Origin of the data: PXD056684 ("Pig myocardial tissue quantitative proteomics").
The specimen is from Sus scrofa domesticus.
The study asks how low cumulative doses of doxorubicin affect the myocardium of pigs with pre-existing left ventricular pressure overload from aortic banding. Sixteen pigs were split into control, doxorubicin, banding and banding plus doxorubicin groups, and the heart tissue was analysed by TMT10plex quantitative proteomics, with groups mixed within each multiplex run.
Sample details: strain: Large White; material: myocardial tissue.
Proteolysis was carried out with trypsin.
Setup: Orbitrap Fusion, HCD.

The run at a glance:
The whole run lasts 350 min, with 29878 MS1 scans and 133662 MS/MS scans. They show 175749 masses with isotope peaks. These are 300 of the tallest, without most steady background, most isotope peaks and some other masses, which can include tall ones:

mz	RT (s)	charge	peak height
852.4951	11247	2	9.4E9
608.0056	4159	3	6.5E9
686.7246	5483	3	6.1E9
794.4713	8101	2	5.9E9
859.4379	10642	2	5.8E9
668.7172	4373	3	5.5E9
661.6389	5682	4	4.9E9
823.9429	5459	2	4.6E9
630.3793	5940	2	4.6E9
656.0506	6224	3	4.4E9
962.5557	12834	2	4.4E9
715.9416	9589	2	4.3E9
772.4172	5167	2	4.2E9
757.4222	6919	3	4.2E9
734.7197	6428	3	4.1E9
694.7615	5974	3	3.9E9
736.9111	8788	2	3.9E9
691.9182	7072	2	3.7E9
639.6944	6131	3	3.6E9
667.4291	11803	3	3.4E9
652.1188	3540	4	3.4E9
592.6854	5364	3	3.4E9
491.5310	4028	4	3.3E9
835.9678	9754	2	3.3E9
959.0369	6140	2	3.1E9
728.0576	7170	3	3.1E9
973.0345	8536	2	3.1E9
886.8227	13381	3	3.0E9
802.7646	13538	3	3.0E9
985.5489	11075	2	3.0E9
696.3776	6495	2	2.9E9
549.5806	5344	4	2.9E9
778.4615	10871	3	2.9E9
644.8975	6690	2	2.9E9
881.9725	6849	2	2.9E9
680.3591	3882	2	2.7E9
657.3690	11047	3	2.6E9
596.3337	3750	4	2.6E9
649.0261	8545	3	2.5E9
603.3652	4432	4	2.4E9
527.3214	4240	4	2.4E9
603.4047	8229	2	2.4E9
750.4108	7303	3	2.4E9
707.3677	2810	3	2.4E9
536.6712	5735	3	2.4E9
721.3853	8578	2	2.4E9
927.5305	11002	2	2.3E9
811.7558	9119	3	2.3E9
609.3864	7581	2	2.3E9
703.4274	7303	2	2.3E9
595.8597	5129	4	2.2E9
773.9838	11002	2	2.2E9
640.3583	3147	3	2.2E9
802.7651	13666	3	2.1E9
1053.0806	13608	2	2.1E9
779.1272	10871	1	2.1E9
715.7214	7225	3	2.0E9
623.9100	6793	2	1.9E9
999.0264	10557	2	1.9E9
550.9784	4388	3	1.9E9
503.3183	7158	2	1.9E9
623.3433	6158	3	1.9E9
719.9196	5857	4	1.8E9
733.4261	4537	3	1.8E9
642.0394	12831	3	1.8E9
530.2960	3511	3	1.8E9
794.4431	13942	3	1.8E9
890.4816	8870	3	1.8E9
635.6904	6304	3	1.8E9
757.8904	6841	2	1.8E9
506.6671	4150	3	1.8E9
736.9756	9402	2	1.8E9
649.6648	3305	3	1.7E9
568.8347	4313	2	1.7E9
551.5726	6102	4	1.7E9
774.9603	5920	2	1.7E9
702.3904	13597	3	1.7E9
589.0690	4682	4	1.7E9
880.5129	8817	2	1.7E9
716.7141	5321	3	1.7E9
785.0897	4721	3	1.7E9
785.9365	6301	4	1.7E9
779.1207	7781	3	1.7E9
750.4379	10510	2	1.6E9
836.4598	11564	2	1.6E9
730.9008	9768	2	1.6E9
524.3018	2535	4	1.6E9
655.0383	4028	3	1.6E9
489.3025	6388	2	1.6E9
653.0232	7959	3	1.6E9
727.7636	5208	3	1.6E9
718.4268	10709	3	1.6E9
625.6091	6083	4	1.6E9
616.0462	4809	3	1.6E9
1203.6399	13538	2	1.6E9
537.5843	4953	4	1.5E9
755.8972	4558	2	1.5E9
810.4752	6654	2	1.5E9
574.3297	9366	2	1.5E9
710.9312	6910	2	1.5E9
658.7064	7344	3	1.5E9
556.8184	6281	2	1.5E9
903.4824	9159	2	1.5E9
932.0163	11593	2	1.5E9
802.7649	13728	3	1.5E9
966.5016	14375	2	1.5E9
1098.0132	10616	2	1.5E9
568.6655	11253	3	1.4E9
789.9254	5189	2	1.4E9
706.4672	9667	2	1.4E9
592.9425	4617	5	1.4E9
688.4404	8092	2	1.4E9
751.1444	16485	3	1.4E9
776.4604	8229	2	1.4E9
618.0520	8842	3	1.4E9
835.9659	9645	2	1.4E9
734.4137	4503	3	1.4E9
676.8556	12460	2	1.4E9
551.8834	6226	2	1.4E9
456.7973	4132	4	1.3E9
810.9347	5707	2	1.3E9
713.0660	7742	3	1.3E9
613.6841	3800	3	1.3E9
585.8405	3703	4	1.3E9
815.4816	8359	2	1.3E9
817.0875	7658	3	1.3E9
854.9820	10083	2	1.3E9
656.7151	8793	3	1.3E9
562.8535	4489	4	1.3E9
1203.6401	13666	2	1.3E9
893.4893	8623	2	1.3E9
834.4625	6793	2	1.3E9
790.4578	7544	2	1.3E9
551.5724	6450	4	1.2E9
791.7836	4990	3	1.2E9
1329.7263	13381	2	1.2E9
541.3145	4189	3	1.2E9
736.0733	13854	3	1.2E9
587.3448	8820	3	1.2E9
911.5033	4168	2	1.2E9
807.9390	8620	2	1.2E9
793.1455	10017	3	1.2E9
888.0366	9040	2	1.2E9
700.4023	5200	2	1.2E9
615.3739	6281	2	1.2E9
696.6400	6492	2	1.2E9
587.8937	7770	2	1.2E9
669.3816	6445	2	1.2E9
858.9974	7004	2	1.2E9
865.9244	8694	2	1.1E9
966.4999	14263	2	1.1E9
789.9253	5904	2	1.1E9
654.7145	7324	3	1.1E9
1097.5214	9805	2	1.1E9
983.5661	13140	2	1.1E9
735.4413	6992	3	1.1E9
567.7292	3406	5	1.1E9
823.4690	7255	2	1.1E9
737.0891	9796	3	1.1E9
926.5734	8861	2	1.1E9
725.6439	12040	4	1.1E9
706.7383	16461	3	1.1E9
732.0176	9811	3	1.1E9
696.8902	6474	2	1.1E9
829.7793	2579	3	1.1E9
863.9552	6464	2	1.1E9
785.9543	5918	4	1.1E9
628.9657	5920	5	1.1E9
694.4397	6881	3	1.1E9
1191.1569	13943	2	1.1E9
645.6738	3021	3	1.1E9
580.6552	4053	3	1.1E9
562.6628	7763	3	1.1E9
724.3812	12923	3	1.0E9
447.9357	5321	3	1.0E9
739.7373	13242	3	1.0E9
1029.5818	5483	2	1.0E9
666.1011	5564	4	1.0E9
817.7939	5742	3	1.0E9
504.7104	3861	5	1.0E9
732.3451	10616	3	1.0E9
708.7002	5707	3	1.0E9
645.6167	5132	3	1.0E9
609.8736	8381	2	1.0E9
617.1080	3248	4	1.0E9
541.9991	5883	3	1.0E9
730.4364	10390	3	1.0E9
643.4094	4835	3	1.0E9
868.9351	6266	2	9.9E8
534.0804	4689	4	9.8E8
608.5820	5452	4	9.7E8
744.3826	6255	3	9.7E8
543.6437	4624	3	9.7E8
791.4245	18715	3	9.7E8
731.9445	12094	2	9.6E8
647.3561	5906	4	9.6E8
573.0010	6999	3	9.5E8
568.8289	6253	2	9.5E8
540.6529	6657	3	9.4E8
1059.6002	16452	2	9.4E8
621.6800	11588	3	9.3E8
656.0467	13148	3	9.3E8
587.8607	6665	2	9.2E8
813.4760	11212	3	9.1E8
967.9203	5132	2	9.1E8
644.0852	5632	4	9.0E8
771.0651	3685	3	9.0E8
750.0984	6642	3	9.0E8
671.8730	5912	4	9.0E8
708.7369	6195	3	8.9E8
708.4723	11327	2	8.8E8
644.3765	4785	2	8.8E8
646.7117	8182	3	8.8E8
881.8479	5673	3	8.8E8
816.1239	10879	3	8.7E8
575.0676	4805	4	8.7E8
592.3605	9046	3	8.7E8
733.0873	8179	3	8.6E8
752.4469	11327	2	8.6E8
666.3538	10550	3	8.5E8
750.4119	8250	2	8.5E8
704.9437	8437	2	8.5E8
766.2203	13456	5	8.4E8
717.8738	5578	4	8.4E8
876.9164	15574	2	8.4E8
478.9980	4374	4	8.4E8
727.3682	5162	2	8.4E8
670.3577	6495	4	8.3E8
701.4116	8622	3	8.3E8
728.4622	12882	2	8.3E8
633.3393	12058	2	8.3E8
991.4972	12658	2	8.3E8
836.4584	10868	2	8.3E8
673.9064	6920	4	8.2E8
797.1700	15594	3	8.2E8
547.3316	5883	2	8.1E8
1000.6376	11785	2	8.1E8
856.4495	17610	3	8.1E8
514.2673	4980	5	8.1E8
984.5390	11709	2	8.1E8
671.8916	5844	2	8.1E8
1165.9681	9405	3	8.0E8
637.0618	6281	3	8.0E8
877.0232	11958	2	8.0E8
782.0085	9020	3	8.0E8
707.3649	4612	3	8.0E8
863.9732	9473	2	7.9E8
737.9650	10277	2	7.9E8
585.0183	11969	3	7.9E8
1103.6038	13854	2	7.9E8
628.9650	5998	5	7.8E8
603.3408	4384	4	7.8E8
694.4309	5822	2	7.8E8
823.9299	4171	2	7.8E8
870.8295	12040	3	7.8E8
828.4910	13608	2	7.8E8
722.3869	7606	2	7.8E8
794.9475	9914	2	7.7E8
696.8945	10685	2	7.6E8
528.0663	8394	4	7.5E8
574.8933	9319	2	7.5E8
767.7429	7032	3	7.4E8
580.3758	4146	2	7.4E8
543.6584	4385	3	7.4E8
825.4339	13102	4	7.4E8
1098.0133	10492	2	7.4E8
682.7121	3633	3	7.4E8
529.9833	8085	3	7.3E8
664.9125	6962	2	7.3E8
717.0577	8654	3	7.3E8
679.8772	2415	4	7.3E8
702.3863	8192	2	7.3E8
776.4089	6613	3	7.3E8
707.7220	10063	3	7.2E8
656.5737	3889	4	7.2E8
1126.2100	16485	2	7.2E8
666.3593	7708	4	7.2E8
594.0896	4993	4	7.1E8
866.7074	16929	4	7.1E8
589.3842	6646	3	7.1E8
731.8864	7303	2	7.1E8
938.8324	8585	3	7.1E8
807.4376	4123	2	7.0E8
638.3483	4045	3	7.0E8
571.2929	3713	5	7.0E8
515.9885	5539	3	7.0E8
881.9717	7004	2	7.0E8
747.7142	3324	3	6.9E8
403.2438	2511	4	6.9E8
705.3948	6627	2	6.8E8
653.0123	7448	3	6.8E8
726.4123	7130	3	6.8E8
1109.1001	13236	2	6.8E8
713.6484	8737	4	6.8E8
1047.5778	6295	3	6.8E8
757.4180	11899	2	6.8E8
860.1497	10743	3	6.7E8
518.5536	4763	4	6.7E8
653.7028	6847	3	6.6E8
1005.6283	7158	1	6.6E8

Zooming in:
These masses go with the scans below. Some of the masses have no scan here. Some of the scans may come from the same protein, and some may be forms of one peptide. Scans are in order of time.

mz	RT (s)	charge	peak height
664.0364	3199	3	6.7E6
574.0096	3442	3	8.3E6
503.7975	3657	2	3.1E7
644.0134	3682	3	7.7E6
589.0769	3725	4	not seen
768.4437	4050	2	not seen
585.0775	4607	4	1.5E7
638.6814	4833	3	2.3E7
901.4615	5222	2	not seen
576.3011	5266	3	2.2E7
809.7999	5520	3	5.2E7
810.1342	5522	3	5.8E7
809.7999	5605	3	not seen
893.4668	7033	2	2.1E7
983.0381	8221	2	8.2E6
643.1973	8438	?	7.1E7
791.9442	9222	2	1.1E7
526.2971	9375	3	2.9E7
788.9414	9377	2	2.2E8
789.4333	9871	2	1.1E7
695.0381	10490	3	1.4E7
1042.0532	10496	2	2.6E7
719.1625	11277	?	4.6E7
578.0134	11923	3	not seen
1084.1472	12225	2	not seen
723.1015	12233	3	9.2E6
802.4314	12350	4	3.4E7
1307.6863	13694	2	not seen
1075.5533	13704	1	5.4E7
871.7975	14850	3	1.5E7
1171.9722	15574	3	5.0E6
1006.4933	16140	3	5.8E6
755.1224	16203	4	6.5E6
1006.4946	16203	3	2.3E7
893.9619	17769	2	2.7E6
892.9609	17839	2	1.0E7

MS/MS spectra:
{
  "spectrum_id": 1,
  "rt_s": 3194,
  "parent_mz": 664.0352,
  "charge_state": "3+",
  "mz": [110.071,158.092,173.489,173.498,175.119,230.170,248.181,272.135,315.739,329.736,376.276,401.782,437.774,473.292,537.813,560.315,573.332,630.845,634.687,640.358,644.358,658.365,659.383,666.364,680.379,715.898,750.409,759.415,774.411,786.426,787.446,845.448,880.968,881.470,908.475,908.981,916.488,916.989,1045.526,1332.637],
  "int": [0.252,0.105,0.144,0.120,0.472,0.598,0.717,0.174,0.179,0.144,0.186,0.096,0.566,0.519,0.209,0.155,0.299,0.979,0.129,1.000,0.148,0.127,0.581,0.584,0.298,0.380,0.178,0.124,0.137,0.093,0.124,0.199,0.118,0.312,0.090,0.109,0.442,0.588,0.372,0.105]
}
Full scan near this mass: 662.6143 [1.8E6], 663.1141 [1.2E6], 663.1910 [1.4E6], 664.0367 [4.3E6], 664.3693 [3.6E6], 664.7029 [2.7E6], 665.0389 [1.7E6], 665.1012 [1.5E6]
Possible identities:
1. (+229.16)-DLWDNTK(+229.16)WANLR, 90%
From: L1 transposable element RRM domain-containing protein (A0A8D0UVT9)
What each peak is:
175.119,y1
473.292,y4
644.358,b3
666.364,b7²⁺
759.415,b8²⁺
908.475,b11²⁺
158.092,y1-NH3
750.409,b8-H2O²⁺
786.426,b9-NH3²⁺
658.365,parent-NH3³⁺
230.170,intact tag
908.981,b11²⁺ M+1

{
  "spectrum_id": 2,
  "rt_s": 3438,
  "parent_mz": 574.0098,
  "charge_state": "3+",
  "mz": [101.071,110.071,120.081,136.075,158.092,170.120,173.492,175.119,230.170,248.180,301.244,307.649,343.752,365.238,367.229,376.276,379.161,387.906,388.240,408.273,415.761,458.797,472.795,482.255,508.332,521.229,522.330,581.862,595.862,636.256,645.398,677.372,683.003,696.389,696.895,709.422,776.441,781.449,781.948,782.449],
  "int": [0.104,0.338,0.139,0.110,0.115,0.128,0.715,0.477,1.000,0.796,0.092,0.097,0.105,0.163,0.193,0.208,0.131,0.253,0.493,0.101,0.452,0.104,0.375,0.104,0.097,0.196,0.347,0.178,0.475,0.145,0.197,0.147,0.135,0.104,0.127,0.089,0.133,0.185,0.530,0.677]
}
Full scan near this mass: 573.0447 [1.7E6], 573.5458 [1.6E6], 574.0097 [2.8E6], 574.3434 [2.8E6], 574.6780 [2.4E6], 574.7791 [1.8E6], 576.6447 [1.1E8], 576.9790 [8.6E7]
Possible identities:
1. (+229.16)-VK(+229.16)EEVFVQQR, 99%
From: von Willebrand factor (VWF, Q28833)
What each peak is:
175.119,y1
677.372,y5
776.441,y6
696.389,y9²⁺
343.752,b2²⁺
408.273,b3²⁺
472.795,b4²⁺
522.330,b5²⁺
595.862,b6²⁺
645.398,b7²⁺
709.422,b8²⁺
158.092,y1-NH3
301.244,a1
101.071,Q immonium
120.081,F immonium
230.170,intact tag
696.895,y9²⁺ M+1

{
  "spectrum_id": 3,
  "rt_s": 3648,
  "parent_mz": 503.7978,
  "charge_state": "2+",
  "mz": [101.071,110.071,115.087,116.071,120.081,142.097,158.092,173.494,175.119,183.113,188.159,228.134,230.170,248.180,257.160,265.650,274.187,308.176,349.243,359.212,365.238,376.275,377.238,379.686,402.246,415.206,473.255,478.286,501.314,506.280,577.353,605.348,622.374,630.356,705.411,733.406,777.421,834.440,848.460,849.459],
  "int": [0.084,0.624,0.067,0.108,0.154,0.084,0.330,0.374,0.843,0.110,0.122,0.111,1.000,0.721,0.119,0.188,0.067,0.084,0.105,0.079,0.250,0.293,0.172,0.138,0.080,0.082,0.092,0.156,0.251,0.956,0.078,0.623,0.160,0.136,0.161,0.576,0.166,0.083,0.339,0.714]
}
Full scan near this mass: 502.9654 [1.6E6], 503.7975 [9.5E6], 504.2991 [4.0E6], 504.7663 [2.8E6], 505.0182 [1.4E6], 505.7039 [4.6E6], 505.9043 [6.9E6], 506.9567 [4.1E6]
Possible identities: unidentified

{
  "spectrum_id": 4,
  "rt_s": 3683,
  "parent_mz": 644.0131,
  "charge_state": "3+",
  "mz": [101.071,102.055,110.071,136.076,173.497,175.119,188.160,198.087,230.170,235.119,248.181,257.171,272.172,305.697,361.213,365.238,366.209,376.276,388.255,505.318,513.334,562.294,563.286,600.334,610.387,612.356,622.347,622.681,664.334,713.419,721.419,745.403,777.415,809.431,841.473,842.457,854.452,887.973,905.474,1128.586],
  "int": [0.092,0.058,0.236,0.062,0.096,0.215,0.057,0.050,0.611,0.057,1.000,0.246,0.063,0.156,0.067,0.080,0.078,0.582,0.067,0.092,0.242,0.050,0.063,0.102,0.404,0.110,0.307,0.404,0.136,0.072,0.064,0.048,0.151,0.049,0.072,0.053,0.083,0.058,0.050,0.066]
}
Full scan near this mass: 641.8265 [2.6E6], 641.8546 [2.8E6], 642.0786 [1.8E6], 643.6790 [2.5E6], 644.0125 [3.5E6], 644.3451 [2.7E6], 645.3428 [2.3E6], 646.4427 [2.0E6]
Possible identities:
1. (+229.16)-WM(+15.99)TIQSAEQPHK(+229.16), 99%
From: NADH dehydrogenase [ubiquinone] iron-sulfur protein 5 (NDUFS5, A0A4X1VX77)
What each peak is:
376.276,y1
513.334,y2
257.171,y2²⁺
610.387,y3
305.697,y3²⁺
563.286,b2
664.334,b3
777.415,b4
905.474,b5
721.419,y4-NH3
361.213,y4-NH3²⁺
600.334,b3-CH4SO
713.419,b4-CH4SO
841.473,b5-CH4SO
1128.586,b8-CH4SO
388.255,a1
622.681,parent-CH4SO³⁺
101.071,Q immonium
102.055,E immonium
110.071,H immonium
230.170,intact tag

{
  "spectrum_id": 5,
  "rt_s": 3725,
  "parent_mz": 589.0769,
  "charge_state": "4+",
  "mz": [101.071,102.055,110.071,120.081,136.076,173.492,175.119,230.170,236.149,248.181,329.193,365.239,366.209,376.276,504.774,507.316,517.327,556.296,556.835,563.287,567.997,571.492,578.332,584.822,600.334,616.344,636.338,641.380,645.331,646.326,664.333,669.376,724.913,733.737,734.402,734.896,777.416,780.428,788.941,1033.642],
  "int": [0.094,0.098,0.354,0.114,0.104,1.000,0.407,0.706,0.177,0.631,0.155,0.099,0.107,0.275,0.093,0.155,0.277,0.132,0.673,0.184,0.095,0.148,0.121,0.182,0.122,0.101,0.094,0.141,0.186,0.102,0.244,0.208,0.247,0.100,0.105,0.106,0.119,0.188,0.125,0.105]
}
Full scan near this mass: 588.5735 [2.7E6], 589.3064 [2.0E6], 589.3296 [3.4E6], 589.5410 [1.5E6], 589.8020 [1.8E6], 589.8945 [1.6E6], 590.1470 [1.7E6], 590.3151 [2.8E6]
Against scan 4, this peptide measures about 423.26 Da heavier. Shared peaks include that scan's b2, b3 and b4. Shifted by that mass, divided by the ion's charge: that scan's y3 to 1033.642 (y7 here), y3²⁺ to 517.327 (y7²⁺ here).
Possible identities:
1. (+229.16)-WM(+15.99)TIQSAEQPHK(+229.16)IPGR, 90%
From: NADH dehydrogenase [ubiquinone] iron-sulfur protein 5 (NDUFS5, A0A4X1VX77)
What each peak is:
175.119,y1
329.193,y3
1033.642,y7
517.327,y7²⁺
724.913,y11²⁺
788.941,y12²⁺
563.287,b2
664.333,b3
777.416,b4
780.428,y12-NH3²⁺
600.334,b3-CH4SO
646.326,b3-H2O
636.338,a3
584.822,parent-NH3⁴⁺
101.071,Q immonium
102.055,E immonium
110.071,H immonium
230.170,intact tag

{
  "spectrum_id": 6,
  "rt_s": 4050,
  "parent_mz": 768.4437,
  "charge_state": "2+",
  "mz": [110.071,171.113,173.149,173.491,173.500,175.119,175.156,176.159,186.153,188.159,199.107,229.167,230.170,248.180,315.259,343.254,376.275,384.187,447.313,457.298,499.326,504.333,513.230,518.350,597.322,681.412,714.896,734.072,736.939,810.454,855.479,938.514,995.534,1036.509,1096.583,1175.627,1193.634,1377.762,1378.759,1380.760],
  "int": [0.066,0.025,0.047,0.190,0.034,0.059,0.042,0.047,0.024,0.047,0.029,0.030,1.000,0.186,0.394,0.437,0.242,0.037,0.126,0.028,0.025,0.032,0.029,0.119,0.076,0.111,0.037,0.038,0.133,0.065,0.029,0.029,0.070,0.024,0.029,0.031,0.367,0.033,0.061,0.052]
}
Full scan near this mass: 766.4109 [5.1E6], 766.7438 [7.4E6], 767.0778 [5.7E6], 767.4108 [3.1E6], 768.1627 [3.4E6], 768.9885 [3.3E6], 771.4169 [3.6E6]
Possible identities:
1. (+229.16)-IPTGQEYAAK(+229.16), 99%
From: Calcium/calmodulin-dependent protein kinase type II subunit delta (CAMK2D, Q95266)
What each peak is:
376.275,y1
447.313,y2
518.350,y3
681.412,y4
810.454,y5
938.514,y6
995.534,y7
1096.583,y8
1193.634,y9
597.322,y9²⁺
343.254,b1
855.479,b6
1175.627,y9-H2O
315.259,a1
171.113,int PT-CO
199.107,int PT
384.187,int PTGQ
513.230,int PTGQE
230.170,intact tag

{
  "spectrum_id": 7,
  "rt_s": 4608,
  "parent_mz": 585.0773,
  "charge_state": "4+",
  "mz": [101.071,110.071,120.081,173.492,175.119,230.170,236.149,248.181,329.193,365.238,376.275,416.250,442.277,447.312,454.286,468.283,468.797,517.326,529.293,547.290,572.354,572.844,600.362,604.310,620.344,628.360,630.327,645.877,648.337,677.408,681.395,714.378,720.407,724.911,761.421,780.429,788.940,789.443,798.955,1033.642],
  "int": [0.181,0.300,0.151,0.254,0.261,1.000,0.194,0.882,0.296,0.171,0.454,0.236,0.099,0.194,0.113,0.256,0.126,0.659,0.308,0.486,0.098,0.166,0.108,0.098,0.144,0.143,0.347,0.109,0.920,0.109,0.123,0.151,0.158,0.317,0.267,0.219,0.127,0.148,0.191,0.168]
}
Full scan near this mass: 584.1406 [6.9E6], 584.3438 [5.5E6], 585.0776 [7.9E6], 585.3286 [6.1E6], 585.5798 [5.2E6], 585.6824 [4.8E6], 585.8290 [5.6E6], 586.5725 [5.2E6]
Against scan 5, the neutral mass is about 16.00 Da lighter. Shared peaks include that scan's y1, y3, y7, y7²⁺, y11²⁺ and y12²⁺. Moved by the same mass: that scan's b2 to 547.290, b3 to 648.337, b4 to 761.421.
Possible identities:
1. (+229.16)-WMTIQSAEQPHK(+229.16)IPGR, 99%
From: NADH dehydrogenase [ubiquinone] iron-sulfur protein 5 (NDUFS5, A0A4X1VX77)
What each peak is:
175.119,y1
329.193,y3
442.277,y4
468.797,y6²⁺
1033.642,y7
517.326,y7²⁺
645.877,y9²⁺
681.395,y10²⁺
724.911,y11²⁺
788.940,y12²⁺
416.250,b1
547.290,b2
648.337,b3
761.421,b4
572.844,y8-NH3²⁺
780.429,y12-NH3²⁺
630.327,b3-H2O
620.344,a3
101.071,Q immonium
110.071,H immonium
230.170,intact tag
789.443,y12²⁺ M+1

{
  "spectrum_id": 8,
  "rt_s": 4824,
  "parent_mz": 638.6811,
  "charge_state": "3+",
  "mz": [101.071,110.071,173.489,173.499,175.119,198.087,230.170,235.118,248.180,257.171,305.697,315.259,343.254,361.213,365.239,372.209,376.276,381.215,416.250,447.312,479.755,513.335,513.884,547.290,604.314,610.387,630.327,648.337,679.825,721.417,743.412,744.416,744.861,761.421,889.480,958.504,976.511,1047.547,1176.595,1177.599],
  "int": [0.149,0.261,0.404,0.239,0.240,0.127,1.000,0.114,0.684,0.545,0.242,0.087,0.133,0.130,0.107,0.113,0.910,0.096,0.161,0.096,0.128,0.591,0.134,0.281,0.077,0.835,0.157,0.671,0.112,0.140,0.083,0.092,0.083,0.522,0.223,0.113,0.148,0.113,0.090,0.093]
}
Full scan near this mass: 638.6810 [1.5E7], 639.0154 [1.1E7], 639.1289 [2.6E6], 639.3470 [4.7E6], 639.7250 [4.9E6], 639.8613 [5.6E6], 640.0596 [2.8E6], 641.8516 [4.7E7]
Against scan 4, this peptide measures about 16.00 Da lighter. Recurring here: that scan's y1, y2, y2²⁺, y3 and y3²⁺. Shifted by that mass: that scan's b2 to 547.290, b3 to 648.337, b4 to 761.421, b5 to 889.480.
Possible identities:
1. (+229.16)-WMTIQSAEQPHK(+229.16), 99%
From: NADH dehydrogenase [ubiquinone] iron-sulfur protein 5 (NDUFS5, A0A4X1VX77)
What each peak is:
376.276,y1
513.335,y2
257.171,y2²⁺
610.387,y3
305.697,y3²⁺
416.250,b1
547.290,b2
648.337,b3
761.421,b4
889.480,b5
976.511,b6
1047.547,b7
1176.595,b8
721.417,y4-NH3
361.213,y4-NH3²⁺
630.327,b3-H2O
743.412,b4-H2O
958.504,b6-H2O
235.118,int PH
101.071,Q immonium
110.071,H immonium
230.170,intact tag
1177.599,b8 M+1

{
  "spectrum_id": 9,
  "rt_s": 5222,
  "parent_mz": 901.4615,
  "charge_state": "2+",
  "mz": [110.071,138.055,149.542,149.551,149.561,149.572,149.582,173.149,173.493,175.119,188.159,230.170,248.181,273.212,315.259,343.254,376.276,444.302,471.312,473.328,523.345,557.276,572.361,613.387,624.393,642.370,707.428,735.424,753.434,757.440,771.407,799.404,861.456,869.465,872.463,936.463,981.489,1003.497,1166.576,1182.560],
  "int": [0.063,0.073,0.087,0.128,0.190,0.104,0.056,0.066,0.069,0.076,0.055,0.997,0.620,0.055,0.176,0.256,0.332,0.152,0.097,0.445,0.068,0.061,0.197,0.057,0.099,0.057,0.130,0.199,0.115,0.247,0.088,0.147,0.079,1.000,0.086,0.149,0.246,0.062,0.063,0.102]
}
Possible identities:
1. (+229.16)-LTQYMDGSGM(+15.99)PK(+229.16), 99%
From: Calcium/calmodulin-dependent protein kinase type II subunit delta (CAMK2D, Q95266)
What each peak is:
376.276,y1
473.328,y2
936.463,y7
343.254,b1
444.302,b2
572.361,b3
735.424,b4
981.489,b6
1182.560,b9
613.387,y4-CH4SO
757.440,y6-CH4SO
872.463,y7-CH4SO
1166.576,y9-CH4SO
315.259,a1
707.428,a4
869.465,parent-CH4SO²⁺
230.170,intact tag

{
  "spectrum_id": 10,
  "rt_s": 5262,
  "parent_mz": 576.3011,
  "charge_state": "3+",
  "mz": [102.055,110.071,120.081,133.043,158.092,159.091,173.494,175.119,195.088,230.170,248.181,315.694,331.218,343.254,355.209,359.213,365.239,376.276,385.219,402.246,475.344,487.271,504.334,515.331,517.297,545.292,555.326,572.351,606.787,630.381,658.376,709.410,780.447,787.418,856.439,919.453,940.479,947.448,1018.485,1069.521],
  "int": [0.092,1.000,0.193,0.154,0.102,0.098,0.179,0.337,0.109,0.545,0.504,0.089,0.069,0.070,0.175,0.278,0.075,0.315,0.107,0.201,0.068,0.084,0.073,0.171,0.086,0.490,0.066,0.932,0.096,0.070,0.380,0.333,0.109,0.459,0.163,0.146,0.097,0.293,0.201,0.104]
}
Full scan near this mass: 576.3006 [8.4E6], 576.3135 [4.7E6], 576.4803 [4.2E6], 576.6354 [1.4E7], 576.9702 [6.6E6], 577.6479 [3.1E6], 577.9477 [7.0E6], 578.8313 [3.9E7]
Possible identities:
1. (+229.16)-EWIEC(+57.02)AHGIGGIR, 99%
From: NADH dehydrogenase [ubiquinone] iron-sulfur protein 5 (NDUFS5, A0A4X1VX77)
What each peak is:
175.119,y1
402.246,y4
515.331,y5
572.351,y6
709.410,y7
355.209,y7²⁺
780.447,y8
940.479,y9
1069.521,y10
359.213,b1
545.292,b2
658.376,b3
787.418,b4
947.448,b5
1018.485,b6
606.787,b8²⁺
158.092,y1-NH3
385.219,y4-NH3
555.326,y6-NH3
331.218,a1
517.297,a2
630.381,a3
919.453,a5
195.088,int HG
102.055,E immonium
110.071,H immonium
133.043,C(cam) immonium
159.091,W immonium
230.170,intact tag

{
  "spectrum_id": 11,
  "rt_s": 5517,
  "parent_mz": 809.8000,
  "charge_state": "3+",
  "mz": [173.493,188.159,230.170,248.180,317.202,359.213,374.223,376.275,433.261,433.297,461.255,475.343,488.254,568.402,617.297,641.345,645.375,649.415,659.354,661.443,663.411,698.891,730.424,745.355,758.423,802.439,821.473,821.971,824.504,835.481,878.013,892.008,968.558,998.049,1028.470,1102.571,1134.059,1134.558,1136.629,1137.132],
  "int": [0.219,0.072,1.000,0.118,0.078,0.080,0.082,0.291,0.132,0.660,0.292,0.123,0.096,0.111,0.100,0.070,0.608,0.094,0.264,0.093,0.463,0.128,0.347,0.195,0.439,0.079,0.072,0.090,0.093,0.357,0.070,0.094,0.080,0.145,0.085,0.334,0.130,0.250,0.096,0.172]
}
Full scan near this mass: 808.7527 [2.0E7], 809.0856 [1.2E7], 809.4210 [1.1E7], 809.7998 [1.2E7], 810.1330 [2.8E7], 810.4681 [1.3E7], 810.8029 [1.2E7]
Possible identities:
1. (+229.16)-SGSPTVPIK(+229.16)PSC(+57.02)IPN(+0.98)GK(+229.16), 99%
From: Calcium/calmodulin-dependent protein kinase type II subunit delta (CAMK2D, Q95266)
What each peak is:
376.275,y1
433.297,y2
645.375,y4
1102.571,y8
730.424,y9²⁺
317.202,b1
374.223,b2
461.255,b3
659.354,b5
758.423,b6
968.558,b8
663.411,b9²⁺
892.008,b13²⁺
998.049,b15²⁺
641.345,b5-H2O
433.261,a3
568.402,int PIK(+229.16)
230.170,intact tag

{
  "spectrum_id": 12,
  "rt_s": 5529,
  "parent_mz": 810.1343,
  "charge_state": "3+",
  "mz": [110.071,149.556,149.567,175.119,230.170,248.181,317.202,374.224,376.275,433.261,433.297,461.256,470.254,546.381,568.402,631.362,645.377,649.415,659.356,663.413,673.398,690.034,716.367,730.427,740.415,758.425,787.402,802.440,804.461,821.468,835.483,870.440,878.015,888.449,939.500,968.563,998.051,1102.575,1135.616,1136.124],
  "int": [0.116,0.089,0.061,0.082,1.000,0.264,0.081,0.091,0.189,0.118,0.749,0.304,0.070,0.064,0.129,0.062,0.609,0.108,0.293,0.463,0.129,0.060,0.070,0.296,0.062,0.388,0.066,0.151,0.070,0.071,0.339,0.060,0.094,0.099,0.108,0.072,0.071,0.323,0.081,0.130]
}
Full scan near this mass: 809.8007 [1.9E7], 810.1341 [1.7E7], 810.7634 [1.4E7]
Possible identities:
1. (+229.16)-SGSPTVPIK(+229.16)PSC(+57.02)IPN(+0.98)GK(+229.16) via the M+1 peak, 90%
From: Calcium/calmodulin-dependent protein kinase type II subunit delta (CAMK2D, Q95266)
What each peak is:
376.275,y1
433.297,y2
645.377,y4
1102.575,y8
730.427,y9²⁺
317.202,b1
374.224,b2
461.256,b3
659.356,b5
758.425,b6
968.563,b8
663.413,b9²⁺
998.051,b15²⁺
740.415,b6-H2O
433.261,a3
631.362,a5
568.402,int PIK(+229.16)
230.170,intact tag

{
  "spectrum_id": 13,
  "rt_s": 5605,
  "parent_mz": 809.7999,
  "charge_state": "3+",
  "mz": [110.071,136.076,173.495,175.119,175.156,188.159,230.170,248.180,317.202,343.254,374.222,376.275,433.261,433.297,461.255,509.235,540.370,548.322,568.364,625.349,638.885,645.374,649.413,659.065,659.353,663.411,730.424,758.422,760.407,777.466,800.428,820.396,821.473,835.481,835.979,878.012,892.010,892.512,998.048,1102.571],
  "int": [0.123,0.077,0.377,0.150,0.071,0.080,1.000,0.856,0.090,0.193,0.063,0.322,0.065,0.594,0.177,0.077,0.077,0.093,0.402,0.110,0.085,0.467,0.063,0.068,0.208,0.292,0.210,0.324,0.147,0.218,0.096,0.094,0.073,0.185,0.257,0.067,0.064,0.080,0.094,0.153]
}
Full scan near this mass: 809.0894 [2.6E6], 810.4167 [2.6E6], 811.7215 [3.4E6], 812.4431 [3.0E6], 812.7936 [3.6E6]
Same precursor as scan 11. Recurring here: scan 11's b9²⁺, b13²⁺, b15²⁺, y1, y2, y4, y8 and y9²⁺.
Possible identities:
1. (+229.16)-SGSPTVPIK(+229.16)PSC(+57.02)IPN(+0.98)GK(+229.16), 99%
From: Calcium/calmodulin-dependent protein kinase type II subunit delta (CAMK2D, Q95266)
What each peak is:
376.275,y1
433.297,y2
548.322,y3
645.374,y4
1102.571,y8
730.424,y9²⁺
317.202,b1
374.222,b2
461.255,b3
659.353,b5
758.422,b6
663.411,b9²⁺
892.010,b13²⁺
998.048,b15²⁺
433.261,a3
230.170,intact tag
892.512,b13²⁺ M+1

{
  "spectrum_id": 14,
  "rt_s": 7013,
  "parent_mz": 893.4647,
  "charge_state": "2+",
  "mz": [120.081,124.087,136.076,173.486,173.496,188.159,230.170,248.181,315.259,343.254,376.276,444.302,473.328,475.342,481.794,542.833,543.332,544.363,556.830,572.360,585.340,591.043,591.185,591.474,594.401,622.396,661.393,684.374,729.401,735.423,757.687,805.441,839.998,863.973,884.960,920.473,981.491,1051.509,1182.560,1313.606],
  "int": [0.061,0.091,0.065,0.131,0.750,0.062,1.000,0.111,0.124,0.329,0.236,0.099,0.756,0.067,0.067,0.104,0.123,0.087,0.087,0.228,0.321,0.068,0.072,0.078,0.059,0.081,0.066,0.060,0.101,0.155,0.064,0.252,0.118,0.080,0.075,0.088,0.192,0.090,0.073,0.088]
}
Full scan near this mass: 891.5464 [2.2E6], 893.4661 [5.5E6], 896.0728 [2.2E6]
Against scan 9, the neutral mass is about 15.99 Da lighter. The peaks in common include that scan's b1, b2, b3, b4, b6, b9, y1 and y2. Shifted by that mass: scan 9's y7 to 920.473.
Possible identities:
1. (+229.16)-LTQYMDGSGMPK(+229.16), 99%
From: Calcium/calmodulin-dependent protein kinase type II subunit delta (CAMK2D, Q95266)
What each peak is:
376.276,y1
473.328,y2
661.393,y4
805.441,y6
920.473,y7
1051.509,y8
343.254,b1
444.302,b2
572.360,b3
735.423,b4
981.491,b6
1182.560,b9
1313.606,b10
315.259,a1
544.363,a3
884.960,parent-NH3²⁺
136.076,Y immonium
230.170,intact tag

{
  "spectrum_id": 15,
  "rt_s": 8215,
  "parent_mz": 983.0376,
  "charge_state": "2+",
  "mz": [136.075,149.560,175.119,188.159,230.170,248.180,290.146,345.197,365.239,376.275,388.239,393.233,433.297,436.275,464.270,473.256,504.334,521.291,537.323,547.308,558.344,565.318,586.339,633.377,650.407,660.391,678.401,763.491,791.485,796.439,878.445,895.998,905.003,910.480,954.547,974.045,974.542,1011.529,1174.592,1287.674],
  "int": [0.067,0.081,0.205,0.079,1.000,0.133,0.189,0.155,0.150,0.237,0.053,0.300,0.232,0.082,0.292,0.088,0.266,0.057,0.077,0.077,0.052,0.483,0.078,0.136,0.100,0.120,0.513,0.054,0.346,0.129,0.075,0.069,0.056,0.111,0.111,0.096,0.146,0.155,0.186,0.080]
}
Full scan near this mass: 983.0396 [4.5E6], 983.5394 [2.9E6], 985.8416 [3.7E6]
Possible identities:
1. (+229.16)-YATLIYTNYEAGK(+229.16), 99%
From: Glutathione S-transferase P (GSTP1, P80031)
What each peak is:
376.275,y1
433.297,y2
504.334,y3
633.377,y4
796.439,y5
910.480,y6
1011.529,y7
1174.592,y8
1287.674,y9
393.233,b1
464.270,b2
565.318,b3
678.401,b4
791.485,b5
954.547,b6
547.308,b3-H2O
660.391,b4-H2O
365.239,a1
436.275,a2
537.323,a3
650.407,a4
763.491,a5
136.075,Y immonium
230.170,intact tag

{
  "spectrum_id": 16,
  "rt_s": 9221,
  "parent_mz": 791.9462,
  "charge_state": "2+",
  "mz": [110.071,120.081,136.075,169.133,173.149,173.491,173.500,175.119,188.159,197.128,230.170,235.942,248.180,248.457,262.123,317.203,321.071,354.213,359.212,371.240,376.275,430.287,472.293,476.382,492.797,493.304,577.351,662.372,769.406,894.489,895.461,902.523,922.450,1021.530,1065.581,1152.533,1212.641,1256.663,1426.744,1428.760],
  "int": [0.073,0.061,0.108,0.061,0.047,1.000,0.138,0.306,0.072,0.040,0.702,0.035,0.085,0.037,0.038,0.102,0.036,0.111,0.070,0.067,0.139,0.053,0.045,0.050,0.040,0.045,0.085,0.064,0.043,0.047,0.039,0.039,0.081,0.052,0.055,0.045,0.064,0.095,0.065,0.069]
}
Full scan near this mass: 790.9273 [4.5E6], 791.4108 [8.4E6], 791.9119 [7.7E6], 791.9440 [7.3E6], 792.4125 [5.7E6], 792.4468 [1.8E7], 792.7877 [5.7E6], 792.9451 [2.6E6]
Possible identities:
1. (+229.16)-PPYTITYFPVR, 70%
2. none of these, 30%
From: Glutathione S-transferase P (GSTP1, P80031), if the peptide is right
What each peak is:
175.119,y1
371.240,y3
1256.663,y10
902.523,b6
1065.581,b7
1212.641,b8
354.213,y3-NH3
120.081,F immonium
136.075,Y immonium
230.170,intact tag

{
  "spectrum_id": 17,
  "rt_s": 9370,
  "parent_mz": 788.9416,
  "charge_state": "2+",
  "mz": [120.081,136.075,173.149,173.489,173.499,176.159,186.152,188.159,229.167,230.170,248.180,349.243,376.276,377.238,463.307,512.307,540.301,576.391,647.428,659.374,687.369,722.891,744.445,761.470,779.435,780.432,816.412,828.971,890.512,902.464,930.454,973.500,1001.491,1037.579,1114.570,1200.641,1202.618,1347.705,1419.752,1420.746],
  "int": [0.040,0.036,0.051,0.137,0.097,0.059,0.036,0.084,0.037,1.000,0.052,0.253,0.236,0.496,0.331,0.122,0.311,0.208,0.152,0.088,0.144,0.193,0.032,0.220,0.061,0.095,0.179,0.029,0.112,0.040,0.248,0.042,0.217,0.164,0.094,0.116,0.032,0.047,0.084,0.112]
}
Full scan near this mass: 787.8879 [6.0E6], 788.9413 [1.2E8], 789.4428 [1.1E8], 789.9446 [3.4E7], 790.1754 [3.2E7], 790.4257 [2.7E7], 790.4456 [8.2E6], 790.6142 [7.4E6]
Possible identities:
1. (+229.16)-FYFENALSK(+229.16), 99%
From: Calcium/calmodulin-dependent protein kinase type II subunit delta (CAMK2D, Q95266)
What each peak is:
376.276,y1
463.307,y2
576.391,y3
647.428,y4
761.470,y5
890.512,y6
1037.579,y7
1200.641,y8
377.238,b1
540.301,b2
687.369,b3
816.412,b4
930.454,b5
1001.491,b6
1114.570,b7
744.445,y5-NH3
349.243,a1
512.307,a2
659.374,a3
902.464,a5
973.500,a6
780.432,parent-NH3²⁺
120.081,F immonium
136.075,Y immonium
230.170,intact tag

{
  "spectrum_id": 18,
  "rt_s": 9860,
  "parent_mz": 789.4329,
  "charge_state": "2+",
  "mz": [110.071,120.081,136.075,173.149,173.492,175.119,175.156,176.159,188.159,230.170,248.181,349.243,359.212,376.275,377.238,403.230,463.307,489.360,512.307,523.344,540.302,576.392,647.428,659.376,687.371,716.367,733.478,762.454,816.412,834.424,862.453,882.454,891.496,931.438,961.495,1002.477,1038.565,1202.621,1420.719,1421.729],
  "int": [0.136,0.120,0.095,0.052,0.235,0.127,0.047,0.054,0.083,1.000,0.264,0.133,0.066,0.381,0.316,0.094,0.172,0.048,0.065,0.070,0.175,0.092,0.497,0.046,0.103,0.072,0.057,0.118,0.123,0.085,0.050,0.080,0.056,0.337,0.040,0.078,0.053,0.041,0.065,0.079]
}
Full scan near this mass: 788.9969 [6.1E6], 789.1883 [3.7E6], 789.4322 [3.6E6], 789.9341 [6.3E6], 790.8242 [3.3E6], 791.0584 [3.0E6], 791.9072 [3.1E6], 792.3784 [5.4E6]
Compared with scan 17, this peptide measures about 0.98 Da heavier. Shared peaks include that scan's b1, b2, b3, b4, y1, y2, y3 and y4. Moved by the same mass: scan 17's b5 to 931.438, b6 to 1002.477, y5 to 762.454, y6 to 891.496, y7 to 1038.565.
Possible identities:
1. (+229.16)-FYFEN(+0.98)ALSK(+229.16), 99%
From: Calcium/calmodulin-dependent protein kinase type II subunit delta (CAMK2D, Q95266)
What each peak is:
376.275,y1
463.307,y2
576.392,y3
647.428,y4
762.454,y5
891.496,y6
1038.565,y7
377.238,b1
540.302,b2
687.371,b3
816.412,b4
931.438,b5
1002.477,b6
349.243,a1
512.307,a2
659.376,a3
120.081,F immonium
136.075,Y immonium
230.170,intact tag

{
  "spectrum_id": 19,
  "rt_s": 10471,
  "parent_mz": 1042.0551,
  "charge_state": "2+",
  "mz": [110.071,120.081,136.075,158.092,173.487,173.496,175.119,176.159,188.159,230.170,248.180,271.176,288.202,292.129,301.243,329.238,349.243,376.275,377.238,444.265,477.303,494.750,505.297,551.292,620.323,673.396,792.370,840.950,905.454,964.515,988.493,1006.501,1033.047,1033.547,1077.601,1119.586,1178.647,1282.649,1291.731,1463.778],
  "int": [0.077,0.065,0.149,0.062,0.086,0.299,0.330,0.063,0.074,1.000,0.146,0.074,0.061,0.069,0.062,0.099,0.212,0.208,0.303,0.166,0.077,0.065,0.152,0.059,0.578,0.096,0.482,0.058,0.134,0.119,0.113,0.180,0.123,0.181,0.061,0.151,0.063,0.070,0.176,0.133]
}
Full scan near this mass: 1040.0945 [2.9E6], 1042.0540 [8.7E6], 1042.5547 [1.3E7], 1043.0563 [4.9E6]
Possible identities:
1. (+229.16)-FQDGDLTLYQSNAILR, 99%
From: Glutathione S-transferase P (GSTP1, P80031)
What each peak is:
175.119,y1
288.202,y2
673.396,y6
964.515,y8
1077.601,y9
1178.647,y10
1291.731,y11
1463.778,y13
377.238,b1
505.297,b2
620.323,b3
792.370,b5
905.454,b6
1006.501,b7
1119.586,b8
1282.649,b9
158.092,y1-NH3
271.176,y2-NH3
988.493,b7-H2O
349.243,a1
477.303,a2
1033.047,parent-H2O²⁺
1033.547,parent-NH3²⁺
292.129,int YQ
120.081,F immonium
136.075,Y immonium
230.170,intact tag

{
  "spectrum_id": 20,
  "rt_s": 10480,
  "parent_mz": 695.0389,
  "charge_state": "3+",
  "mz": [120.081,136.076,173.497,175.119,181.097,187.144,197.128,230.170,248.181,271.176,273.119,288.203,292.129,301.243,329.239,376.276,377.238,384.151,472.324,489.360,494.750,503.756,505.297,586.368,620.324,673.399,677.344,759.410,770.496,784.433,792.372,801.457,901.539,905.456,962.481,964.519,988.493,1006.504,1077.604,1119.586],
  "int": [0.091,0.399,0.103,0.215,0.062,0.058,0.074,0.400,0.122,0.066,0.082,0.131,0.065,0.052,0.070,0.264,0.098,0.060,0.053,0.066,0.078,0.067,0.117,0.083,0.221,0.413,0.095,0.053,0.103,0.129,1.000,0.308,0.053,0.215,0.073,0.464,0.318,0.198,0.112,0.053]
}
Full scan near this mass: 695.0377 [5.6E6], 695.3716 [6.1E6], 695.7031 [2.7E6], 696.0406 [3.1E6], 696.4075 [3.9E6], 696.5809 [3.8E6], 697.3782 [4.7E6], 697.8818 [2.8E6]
Same neutral mass as scan 19, at another charge and at about the same time. The peaks in common include that scan's b6, b7, b8, y1, y2, y6, y8 and y9.
Possible identities:
1. (+229.16)-FQDGDLTLYQSNAILR, 99%
From: Glutathione S-transferase P (GSTP1, P80031)
What each peak is:
175.119,y1
288.203,y2
472.324,y4
586.368,y5
673.399,y6
801.457,y7
964.519,y8
1077.604,y9
377.238,b1
505.297,b2
620.324,b3
677.344,b4
792.372,b5
905.456,b6
1006.504,b7
1119.586,b8
271.176,y2-NH3
784.433,y7-NH3
988.493,b7-H2O
273.119,int SNA
292.129,int YQ
120.081,F immonium
136.076,Y immonium
230.170,intact tag

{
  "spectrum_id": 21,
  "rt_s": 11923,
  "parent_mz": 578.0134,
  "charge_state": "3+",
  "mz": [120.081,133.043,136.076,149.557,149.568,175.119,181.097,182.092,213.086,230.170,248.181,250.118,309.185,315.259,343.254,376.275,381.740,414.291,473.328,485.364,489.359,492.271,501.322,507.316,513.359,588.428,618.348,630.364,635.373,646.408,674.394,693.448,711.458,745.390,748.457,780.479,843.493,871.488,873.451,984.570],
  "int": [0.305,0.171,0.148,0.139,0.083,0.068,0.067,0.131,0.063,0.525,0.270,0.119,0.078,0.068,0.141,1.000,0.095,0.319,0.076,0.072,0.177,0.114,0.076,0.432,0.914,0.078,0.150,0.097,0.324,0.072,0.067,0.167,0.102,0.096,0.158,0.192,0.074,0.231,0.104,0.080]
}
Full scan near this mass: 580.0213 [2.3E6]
Possible identities:
1. (+229.16)-LAVPTC(+57.02)LLQMK(+229.16), 99%
From: COMM domain-containing protein 9 isoform 1 (A0A480PVP5)
What each peak is:
376.275,y1
507.316,y2
635.373,y3
748.457,y4
343.254,b1
414.291,b2
513.359,b3
711.458,b5
871.488,b6
984.570,b7
618.348,y3-NH3
693.448,b5-H2O
315.259,a1
485.364,a3
843.493,a6
133.043,C(cam) immonium
230.170,intact tag

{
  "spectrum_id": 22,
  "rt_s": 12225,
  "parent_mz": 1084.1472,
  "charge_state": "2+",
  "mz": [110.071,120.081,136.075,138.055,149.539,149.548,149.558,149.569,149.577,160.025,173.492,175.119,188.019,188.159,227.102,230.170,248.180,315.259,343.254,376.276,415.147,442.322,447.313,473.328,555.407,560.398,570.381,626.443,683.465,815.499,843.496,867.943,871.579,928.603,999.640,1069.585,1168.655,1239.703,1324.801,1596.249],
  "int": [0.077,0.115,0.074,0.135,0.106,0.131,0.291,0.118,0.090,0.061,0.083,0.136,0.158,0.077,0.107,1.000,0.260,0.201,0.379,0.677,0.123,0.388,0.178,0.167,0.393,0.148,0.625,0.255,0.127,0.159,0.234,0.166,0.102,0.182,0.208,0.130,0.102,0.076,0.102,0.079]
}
Possible identities:
1. (+229.16)-IVLAGC(+57.02)PEVAGPTLLAK(+229.16), 99%
From: trans-L-3-hydroxyproline dehydratase (L3HYPDH, A0A8D1YMA9)
What each peak is:
376.276,y1
447.313,y2
560.398,y3
871.579,y6
928.603,y7
999.640,y8
1324.801,y11
343.254,b1
442.322,b2
555.407,b3
626.443,b4
683.465,b5
843.496,b6
1069.585,b8
1168.655,b9
1239.703,b10
315.259,a1
815.499,a6
227.102,int PE
230.170,intact tag

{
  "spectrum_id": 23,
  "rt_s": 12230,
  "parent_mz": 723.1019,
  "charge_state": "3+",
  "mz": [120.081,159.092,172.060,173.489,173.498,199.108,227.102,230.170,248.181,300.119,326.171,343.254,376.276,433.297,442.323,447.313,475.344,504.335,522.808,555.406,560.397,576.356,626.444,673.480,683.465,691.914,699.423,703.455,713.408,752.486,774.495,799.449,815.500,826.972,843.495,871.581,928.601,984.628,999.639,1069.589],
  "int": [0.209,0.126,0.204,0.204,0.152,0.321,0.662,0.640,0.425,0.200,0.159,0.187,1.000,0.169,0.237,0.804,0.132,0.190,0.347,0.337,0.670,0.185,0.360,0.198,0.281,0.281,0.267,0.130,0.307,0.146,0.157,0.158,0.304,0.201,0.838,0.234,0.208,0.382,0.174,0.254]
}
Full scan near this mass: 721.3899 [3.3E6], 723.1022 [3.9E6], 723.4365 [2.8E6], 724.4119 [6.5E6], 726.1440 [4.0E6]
Same neutral mass as scan 22, at another charge and at about the same time. The peaks in common include scan 22's b6, b8, y1, y2, y3, y6, y7 and y8.
Possible identities:
1. (+229.16)-IVLAGC(+57.02)PEVAGPTLLAK(+229.16), 99%
From: trans-L-3-hydroxyproline dehydratase (L3HYPDH, A0A8D1YMA9)
What each peak is:
376.276,y1
447.313,y2
560.397,y3
673.480,y4
871.581,y6
928.601,y7
999.639,y8
343.254,b1
442.323,b2
555.406,b3
626.444,b4
683.465,b5
843.495,b6
1069.589,b8
815.500,a6
199.108,int PT
227.102,int PE
326.171,int PEV
230.170,intact tag

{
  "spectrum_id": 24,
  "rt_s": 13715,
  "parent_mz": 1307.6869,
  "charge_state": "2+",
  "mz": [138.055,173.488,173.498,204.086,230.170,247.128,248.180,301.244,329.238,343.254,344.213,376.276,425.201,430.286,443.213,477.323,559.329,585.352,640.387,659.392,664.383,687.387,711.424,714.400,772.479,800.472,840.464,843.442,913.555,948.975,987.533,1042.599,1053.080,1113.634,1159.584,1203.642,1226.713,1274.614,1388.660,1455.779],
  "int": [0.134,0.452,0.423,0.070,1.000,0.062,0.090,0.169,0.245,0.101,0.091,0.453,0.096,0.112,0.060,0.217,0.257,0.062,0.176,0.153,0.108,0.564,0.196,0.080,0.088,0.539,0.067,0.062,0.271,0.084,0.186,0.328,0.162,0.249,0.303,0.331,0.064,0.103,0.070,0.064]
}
Possible identities:
1. (+229.16)-VTEQLIEAINN(+0.98)GDFEAYTK(+229.16), 99%
From: Calcium/calmodulin-dependent protein kinase type II subunit delta (CAMK2D, Q95266)
What each peak is:
376.276,y1
477.323,y2
640.387,y3
711.424,y4
840.464,y5
987.533,y6
1159.584,y8
1274.614,y9
1388.660,y10
329.238,b1
430.286,b2
559.329,b3
687.387,b4
800.472,b5
913.555,b6
1042.599,b7
1113.634,b8
1226.713,b9
1455.779,b11
301.244,a1
659.392,a4
772.479,a5
230.170,intact tag

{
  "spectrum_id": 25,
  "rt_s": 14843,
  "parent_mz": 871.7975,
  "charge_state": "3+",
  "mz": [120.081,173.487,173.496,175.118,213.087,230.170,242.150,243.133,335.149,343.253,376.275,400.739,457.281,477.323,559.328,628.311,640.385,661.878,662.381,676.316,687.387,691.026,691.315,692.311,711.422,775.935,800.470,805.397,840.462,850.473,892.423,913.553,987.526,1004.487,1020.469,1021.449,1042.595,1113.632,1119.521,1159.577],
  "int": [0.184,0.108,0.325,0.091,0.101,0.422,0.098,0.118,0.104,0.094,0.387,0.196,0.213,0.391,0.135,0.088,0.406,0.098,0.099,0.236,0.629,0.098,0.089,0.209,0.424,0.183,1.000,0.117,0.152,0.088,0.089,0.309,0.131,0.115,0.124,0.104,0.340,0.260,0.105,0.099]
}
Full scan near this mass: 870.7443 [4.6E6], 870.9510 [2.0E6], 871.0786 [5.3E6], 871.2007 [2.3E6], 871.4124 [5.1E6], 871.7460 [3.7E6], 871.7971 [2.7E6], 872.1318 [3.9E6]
Relative to scan 24, this peptide measures about 0.99 Da lighter. Shared peaks include scan 24's b8, y1, y2, y3, y4, y5, y6 and y8.
Possible identities:
1. (+229.16)-VTEQLIEAINNGDFEAYTK(+229.16), 99%
From: Calcium/calmodulin-dependent protein kinase type II subunit delta (CAMK2D, Q95266)
What each peak is:
376.275,y1
477.323,y2
640.385,y3
711.422,y4
840.462,y5
987.526,y6
1159.577,y8
559.328,b3
687.387,b4
800.470,b5
913.553,b6
1042.595,b7
1113.632,b8
628.311,y9-H2O²⁺
242.150,int QL
243.133,int IE
120.081,F immonium
230.170,intact tag
Probable co-eluting peptide: (+229.16)-M(+15.99)EADLSQLQTEVEEAVQEC(+57.02)R (3+), giving y1 175.118, y2 335.149, y5 691.315, b4 692.311, b5 805.397, b6 892.423

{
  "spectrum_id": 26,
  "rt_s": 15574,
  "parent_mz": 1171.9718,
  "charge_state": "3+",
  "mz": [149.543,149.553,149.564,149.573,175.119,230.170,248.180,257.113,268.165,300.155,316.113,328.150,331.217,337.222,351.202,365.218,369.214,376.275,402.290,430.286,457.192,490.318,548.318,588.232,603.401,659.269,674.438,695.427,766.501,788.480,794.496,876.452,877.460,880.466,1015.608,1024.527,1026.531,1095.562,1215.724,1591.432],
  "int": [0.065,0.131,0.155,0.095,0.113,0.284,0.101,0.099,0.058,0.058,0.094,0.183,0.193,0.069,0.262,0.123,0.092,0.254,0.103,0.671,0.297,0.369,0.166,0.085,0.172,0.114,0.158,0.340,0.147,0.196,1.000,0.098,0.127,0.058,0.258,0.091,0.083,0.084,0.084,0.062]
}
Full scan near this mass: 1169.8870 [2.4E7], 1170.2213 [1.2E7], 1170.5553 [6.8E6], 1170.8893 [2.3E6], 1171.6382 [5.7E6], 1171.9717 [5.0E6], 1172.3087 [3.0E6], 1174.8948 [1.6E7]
Possible identities: no peptide assigned
A peptide near this m/z would explain some peaks: (+229.16)-TVPPAVPGITFLSGGQSEEEASINLNAINK(+229.16) (3+), giving y1 376.275, b2 430.286, y2 490.318, y3 603.401, y4 674.438, b5 695.427, y5 788.480, b6 794.496, y7 1015.608, y9 1215.724

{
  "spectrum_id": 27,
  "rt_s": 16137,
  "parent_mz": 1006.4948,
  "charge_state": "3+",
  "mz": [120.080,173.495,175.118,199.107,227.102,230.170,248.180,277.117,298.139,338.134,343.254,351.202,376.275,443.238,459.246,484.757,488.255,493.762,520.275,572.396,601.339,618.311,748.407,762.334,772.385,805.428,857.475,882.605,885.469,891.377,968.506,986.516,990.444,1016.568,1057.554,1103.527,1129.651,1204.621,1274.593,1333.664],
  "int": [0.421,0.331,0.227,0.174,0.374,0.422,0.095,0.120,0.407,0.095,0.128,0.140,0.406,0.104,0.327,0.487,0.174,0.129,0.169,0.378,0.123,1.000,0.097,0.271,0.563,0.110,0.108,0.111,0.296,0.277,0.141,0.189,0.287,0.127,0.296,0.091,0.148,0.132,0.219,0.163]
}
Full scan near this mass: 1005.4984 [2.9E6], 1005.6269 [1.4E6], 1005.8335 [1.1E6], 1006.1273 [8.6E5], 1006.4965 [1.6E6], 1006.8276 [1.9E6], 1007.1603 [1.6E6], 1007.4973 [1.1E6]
Possible identities:
1. (+229.16)-IC(+57.02)DPGLTAFEPEALGNLVEGMDFHR, 99%
From: Calcium/calmodulin-dependent protein kinase type II subunit delta (CAMK2D, Q95266)
What each peak is:
175.118,y1
459.246,y3
762.334,y6
891.377,y7
990.444,y8
1103.527,y9
1274.593,y11
343.254,b1
618.311,b3
772.385,b5
885.469,b6
986.516,b7
1057.554,b8
1204.621,b9
1333.664,b10
968.506,b7-H2O
857.475,a6
199.107,int EP-CO
227.102,int EP
277.117,int FE
298.139,int PEA
120.080,F immonium
230.170,intact tag

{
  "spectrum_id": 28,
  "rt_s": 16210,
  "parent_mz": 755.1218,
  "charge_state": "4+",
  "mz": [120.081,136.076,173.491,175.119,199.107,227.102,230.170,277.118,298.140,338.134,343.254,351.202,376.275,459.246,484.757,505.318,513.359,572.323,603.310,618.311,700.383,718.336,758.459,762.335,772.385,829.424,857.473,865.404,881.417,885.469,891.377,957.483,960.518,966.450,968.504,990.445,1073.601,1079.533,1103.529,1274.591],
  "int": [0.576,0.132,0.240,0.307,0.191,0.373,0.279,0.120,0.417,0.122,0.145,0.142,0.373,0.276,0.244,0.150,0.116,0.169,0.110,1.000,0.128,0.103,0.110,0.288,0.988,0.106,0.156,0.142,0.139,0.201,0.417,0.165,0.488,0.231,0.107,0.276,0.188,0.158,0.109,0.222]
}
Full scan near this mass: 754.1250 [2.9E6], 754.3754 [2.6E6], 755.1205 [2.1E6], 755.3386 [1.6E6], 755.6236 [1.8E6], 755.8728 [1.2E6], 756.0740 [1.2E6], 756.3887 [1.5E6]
The same neutral mass as scan 27, at another charge. Recurring here: scan 27's b6, y1, y3, y6, y7, y8, y9 and y11.
Possible identities:
1. (+229.16)-IC(+57.02)DPGLTAFEPEALGNLVEGMDFHR, 90%
From: Calcium/calmodulin-dependent protein kinase type II subunit delta (CAMK2D, Q95266)
What each peak is:
175.119,y1
459.246,y3
762.335,y6
891.377,y7
990.445,y8
1103.529,y9
1274.591,y11
343.254,b1
618.311,b3
772.385,b5
885.469,b6
968.504,b7-H2O
857.473,a6
199.107,int EP-CO
227.102,int EP
277.118,int FE
298.140,int PEA
120.081,F immonium
230.170,intact tag

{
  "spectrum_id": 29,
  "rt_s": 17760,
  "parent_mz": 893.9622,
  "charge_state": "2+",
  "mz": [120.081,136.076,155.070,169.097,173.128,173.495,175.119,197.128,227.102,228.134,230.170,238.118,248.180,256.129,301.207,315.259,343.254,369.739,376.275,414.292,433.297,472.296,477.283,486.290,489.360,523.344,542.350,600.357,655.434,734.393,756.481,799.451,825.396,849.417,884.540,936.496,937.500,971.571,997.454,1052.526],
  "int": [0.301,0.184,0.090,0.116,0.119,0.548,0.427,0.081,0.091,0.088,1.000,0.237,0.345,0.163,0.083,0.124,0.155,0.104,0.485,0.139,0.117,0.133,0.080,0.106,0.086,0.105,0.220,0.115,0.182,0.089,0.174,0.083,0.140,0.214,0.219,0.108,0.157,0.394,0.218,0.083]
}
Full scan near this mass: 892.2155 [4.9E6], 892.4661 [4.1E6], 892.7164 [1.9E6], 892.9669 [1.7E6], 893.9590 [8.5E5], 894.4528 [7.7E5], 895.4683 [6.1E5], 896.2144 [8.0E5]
Possible identities:
1. (+229.16)-IEFDDFVEC(+57.02)LLR via the M+2 peak, 75%
2. none of these, 25%
From: NADH dehydrogenase [ubiquinone] iron-sulfur protein 5 (NDUFS5, A0A4X1VX77), if the peptide is right
What each peak is:
175.119,y1
936.496,y7
343.254,b1
472.296,b2
734.393,b4
849.417,b5
315.259,a1
120.081,F immonium
230.170,intact tag
937.500,y7 M+1

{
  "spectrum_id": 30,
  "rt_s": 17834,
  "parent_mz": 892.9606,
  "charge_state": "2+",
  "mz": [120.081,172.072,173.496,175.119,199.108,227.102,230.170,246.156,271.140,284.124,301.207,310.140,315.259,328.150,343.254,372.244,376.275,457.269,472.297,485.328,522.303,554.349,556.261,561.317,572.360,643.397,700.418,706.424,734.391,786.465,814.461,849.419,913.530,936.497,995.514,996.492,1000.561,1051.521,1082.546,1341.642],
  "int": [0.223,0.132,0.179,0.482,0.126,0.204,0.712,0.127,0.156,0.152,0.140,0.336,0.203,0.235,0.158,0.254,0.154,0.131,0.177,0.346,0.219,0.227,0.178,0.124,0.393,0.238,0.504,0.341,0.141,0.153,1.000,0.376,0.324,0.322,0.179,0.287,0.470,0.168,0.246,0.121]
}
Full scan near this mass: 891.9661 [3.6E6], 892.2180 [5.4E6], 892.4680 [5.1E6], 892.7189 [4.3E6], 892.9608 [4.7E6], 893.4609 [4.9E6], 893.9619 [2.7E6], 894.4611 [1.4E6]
Possible identities:
1. (+229.16)-IEFDDFVEC(+57.02)LLR, 99%
From: NADH dehydrogenase [ubiquinone] iron-sulfur protein 5 (NDUFS5, A0A4X1VX77)
What each peak is:
175.119,y1
561.317,y4
936.497,y7
1051.521,y8
343.254,b1
472.297,b2
734.391,b4
849.419,b5
996.492,b6
315.259,a1
120.081,F immonium
230.170,intact tag
Probable co-eluting peptide: (+229.16)-AALSAGNVSPETIDSVIVGNVMQSSSDAIYLAR (4+), giving y2 246.156, b2 372.244, b3 485.328, y4 522.303, b4 572.360, b5 643.397, b6 700.418, y6 706.424, b7 814.461, b8 913.530, y9 995.514, b9 1000.561, y10 1082.546, y12 1341.642

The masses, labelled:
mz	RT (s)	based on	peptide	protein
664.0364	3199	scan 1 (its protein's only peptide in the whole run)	(+229.16)-DLWDNTK(+229.16)WANLR	L1 transposable element RRM domain-containing protein (A0A8D0UVT9) (rests on one peptide)
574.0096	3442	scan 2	(+229.16)-VK(+229.16)EEVFVQQR	VWF
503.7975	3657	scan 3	unlabelled	-
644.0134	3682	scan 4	(+229.16)-WM(+15.99)TIQSAEQPHK(+229.16)	NDUFS5
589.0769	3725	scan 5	(+229.16)-WM(+15.99)TIQSAEQPHK(+229.16)IPGR	NDUFS5
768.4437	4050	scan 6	(+229.16)-IPTGQEYAAK(+229.16)	CAMK2D
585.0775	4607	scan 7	(+229.16)-WMTIQSAEQPHK(+229.16)IPGR	NDUFS5
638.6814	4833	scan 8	(+229.16)-WMTIQSAEQPHK(+229.16)	NDUFS5
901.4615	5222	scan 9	(+229.16)-LTQYMDGSGM(+15.99)PK(+229.16)	CAMK2D
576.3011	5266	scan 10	(+229.16)-EWIEC(+57.02)AHGIGGIR	NDUFS5
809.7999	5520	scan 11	(+229.16)-SGSPTVPIK(+229.16)PSC(+57.02)IPN(+0.98)GK(+229.16)	CAMK2D
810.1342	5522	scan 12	(+229.16)-SGSPTVPIK(+229.16)PSC(+57.02)IPN(+0.98)GK(+229.16) via the M+1 peak	CAMK2D
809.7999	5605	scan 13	(+229.16)-SGSPTVPIK(+229.16)PSC(+57.02)IPN(+0.98)GK(+229.16)	CAMK2D
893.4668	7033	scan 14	(+229.16)-LTQYMDGSGMPK(+229.16)	CAMK2D
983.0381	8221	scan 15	(+229.16)-YATLIYTNYEAGK(+229.16)	GSTP1
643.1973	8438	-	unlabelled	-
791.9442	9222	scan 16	(+229.16)-PPYTITYFPVR (uncertain)	GSTP1, if the peptide is right
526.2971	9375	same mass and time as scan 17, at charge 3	(+229.16)-FYFENALSK(+229.16)	CAMK2D
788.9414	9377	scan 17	(+229.16)-FYFENALSK(+229.16)	CAMK2D
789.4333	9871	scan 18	(+229.16)-FYFEN(+0.98)ALSK(+229.16)	CAMK2D
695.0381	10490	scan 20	(+229.16)-FQDGDLTLYQSNAILR	GSTP1
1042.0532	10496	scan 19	(+229.16)-FQDGDLTLYQSNAILR	GSTP1
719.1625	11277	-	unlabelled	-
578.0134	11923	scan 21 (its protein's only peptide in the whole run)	(+229.16)-LAVPTC(+57.02)LLQMK(+229.16)	COMM domain-containing protein 9 isoform 1 (A0A480PVP5) (rests on one peptide)
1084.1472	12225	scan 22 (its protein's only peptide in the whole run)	(+229.16)-IVLAGC(+57.02)PEVAGPTLLAK(+229.16)	L3HYPDH (rests on one peptide)
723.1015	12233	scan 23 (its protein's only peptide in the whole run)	(+229.16)-IVLAGC(+57.02)PEVAGPTLLAK(+229.16)	L3HYPDH (rests on one peptide)
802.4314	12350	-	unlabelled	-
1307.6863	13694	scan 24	(+229.16)-VTEQLIEAINN(+0.98)GDFEAYTK(+229.16)	CAMK2D
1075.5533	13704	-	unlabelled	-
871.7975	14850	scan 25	(+229.16)-VTEQLIEAINNGDFEAYTK(+229.16)	CAMK2D
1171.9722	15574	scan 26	unlabelled	-
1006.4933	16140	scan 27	(+229.16)-IC(+57.02)DPGLTAFEPEALGNLVEGMDFHR	CAMK2D
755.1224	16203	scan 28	(+229.16)-IC(+57.02)DPGLTAFEPEALGNLVEGMDFHR	CAMK2D
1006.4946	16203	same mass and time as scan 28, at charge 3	(+229.16)-IC(+57.02)DPGLTAFEPEALGNLVEGMDFHR	CAMK2D
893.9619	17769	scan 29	(+229.16)-IEFDDFVEC(+57.02)LLR via the M+2 peak (uncertain)	NDUFS5, if the peptide is right
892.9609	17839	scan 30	(+229.16)-IEFDDFVEC(+57.02)LLR	NDUFS5

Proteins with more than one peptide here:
- Scans 4, 5, 7, 8, 10 and 30: 4 peptides of NADH dehydrogenase [ubiquinone] iron-sulfur protein 5 (NDUFS5, A0A4X1VX77). These scans cover residues 17-32, 39-51 and 58-69 of its 106 residues. Scan 29 may belong here too.
- Scans 6, 9, 11, 12, 13, 14, 17, 18, 24, 25, 27 and 28: 6 peptides of Calcium/calmodulin-dependent protein kinase type II subunit delta (CAMK2D, Q95266). These scans cover residues 34-43, 353-405, 434-445 and 470-486 of its 499 residues.
- Scans 15, 19 and 20: 2 peptides of Glutathione S-transferase P (GSTP1, P80031). These scans cover residues 53-68 and 101-113 of its 207 residues. Scan 16 may belong here too.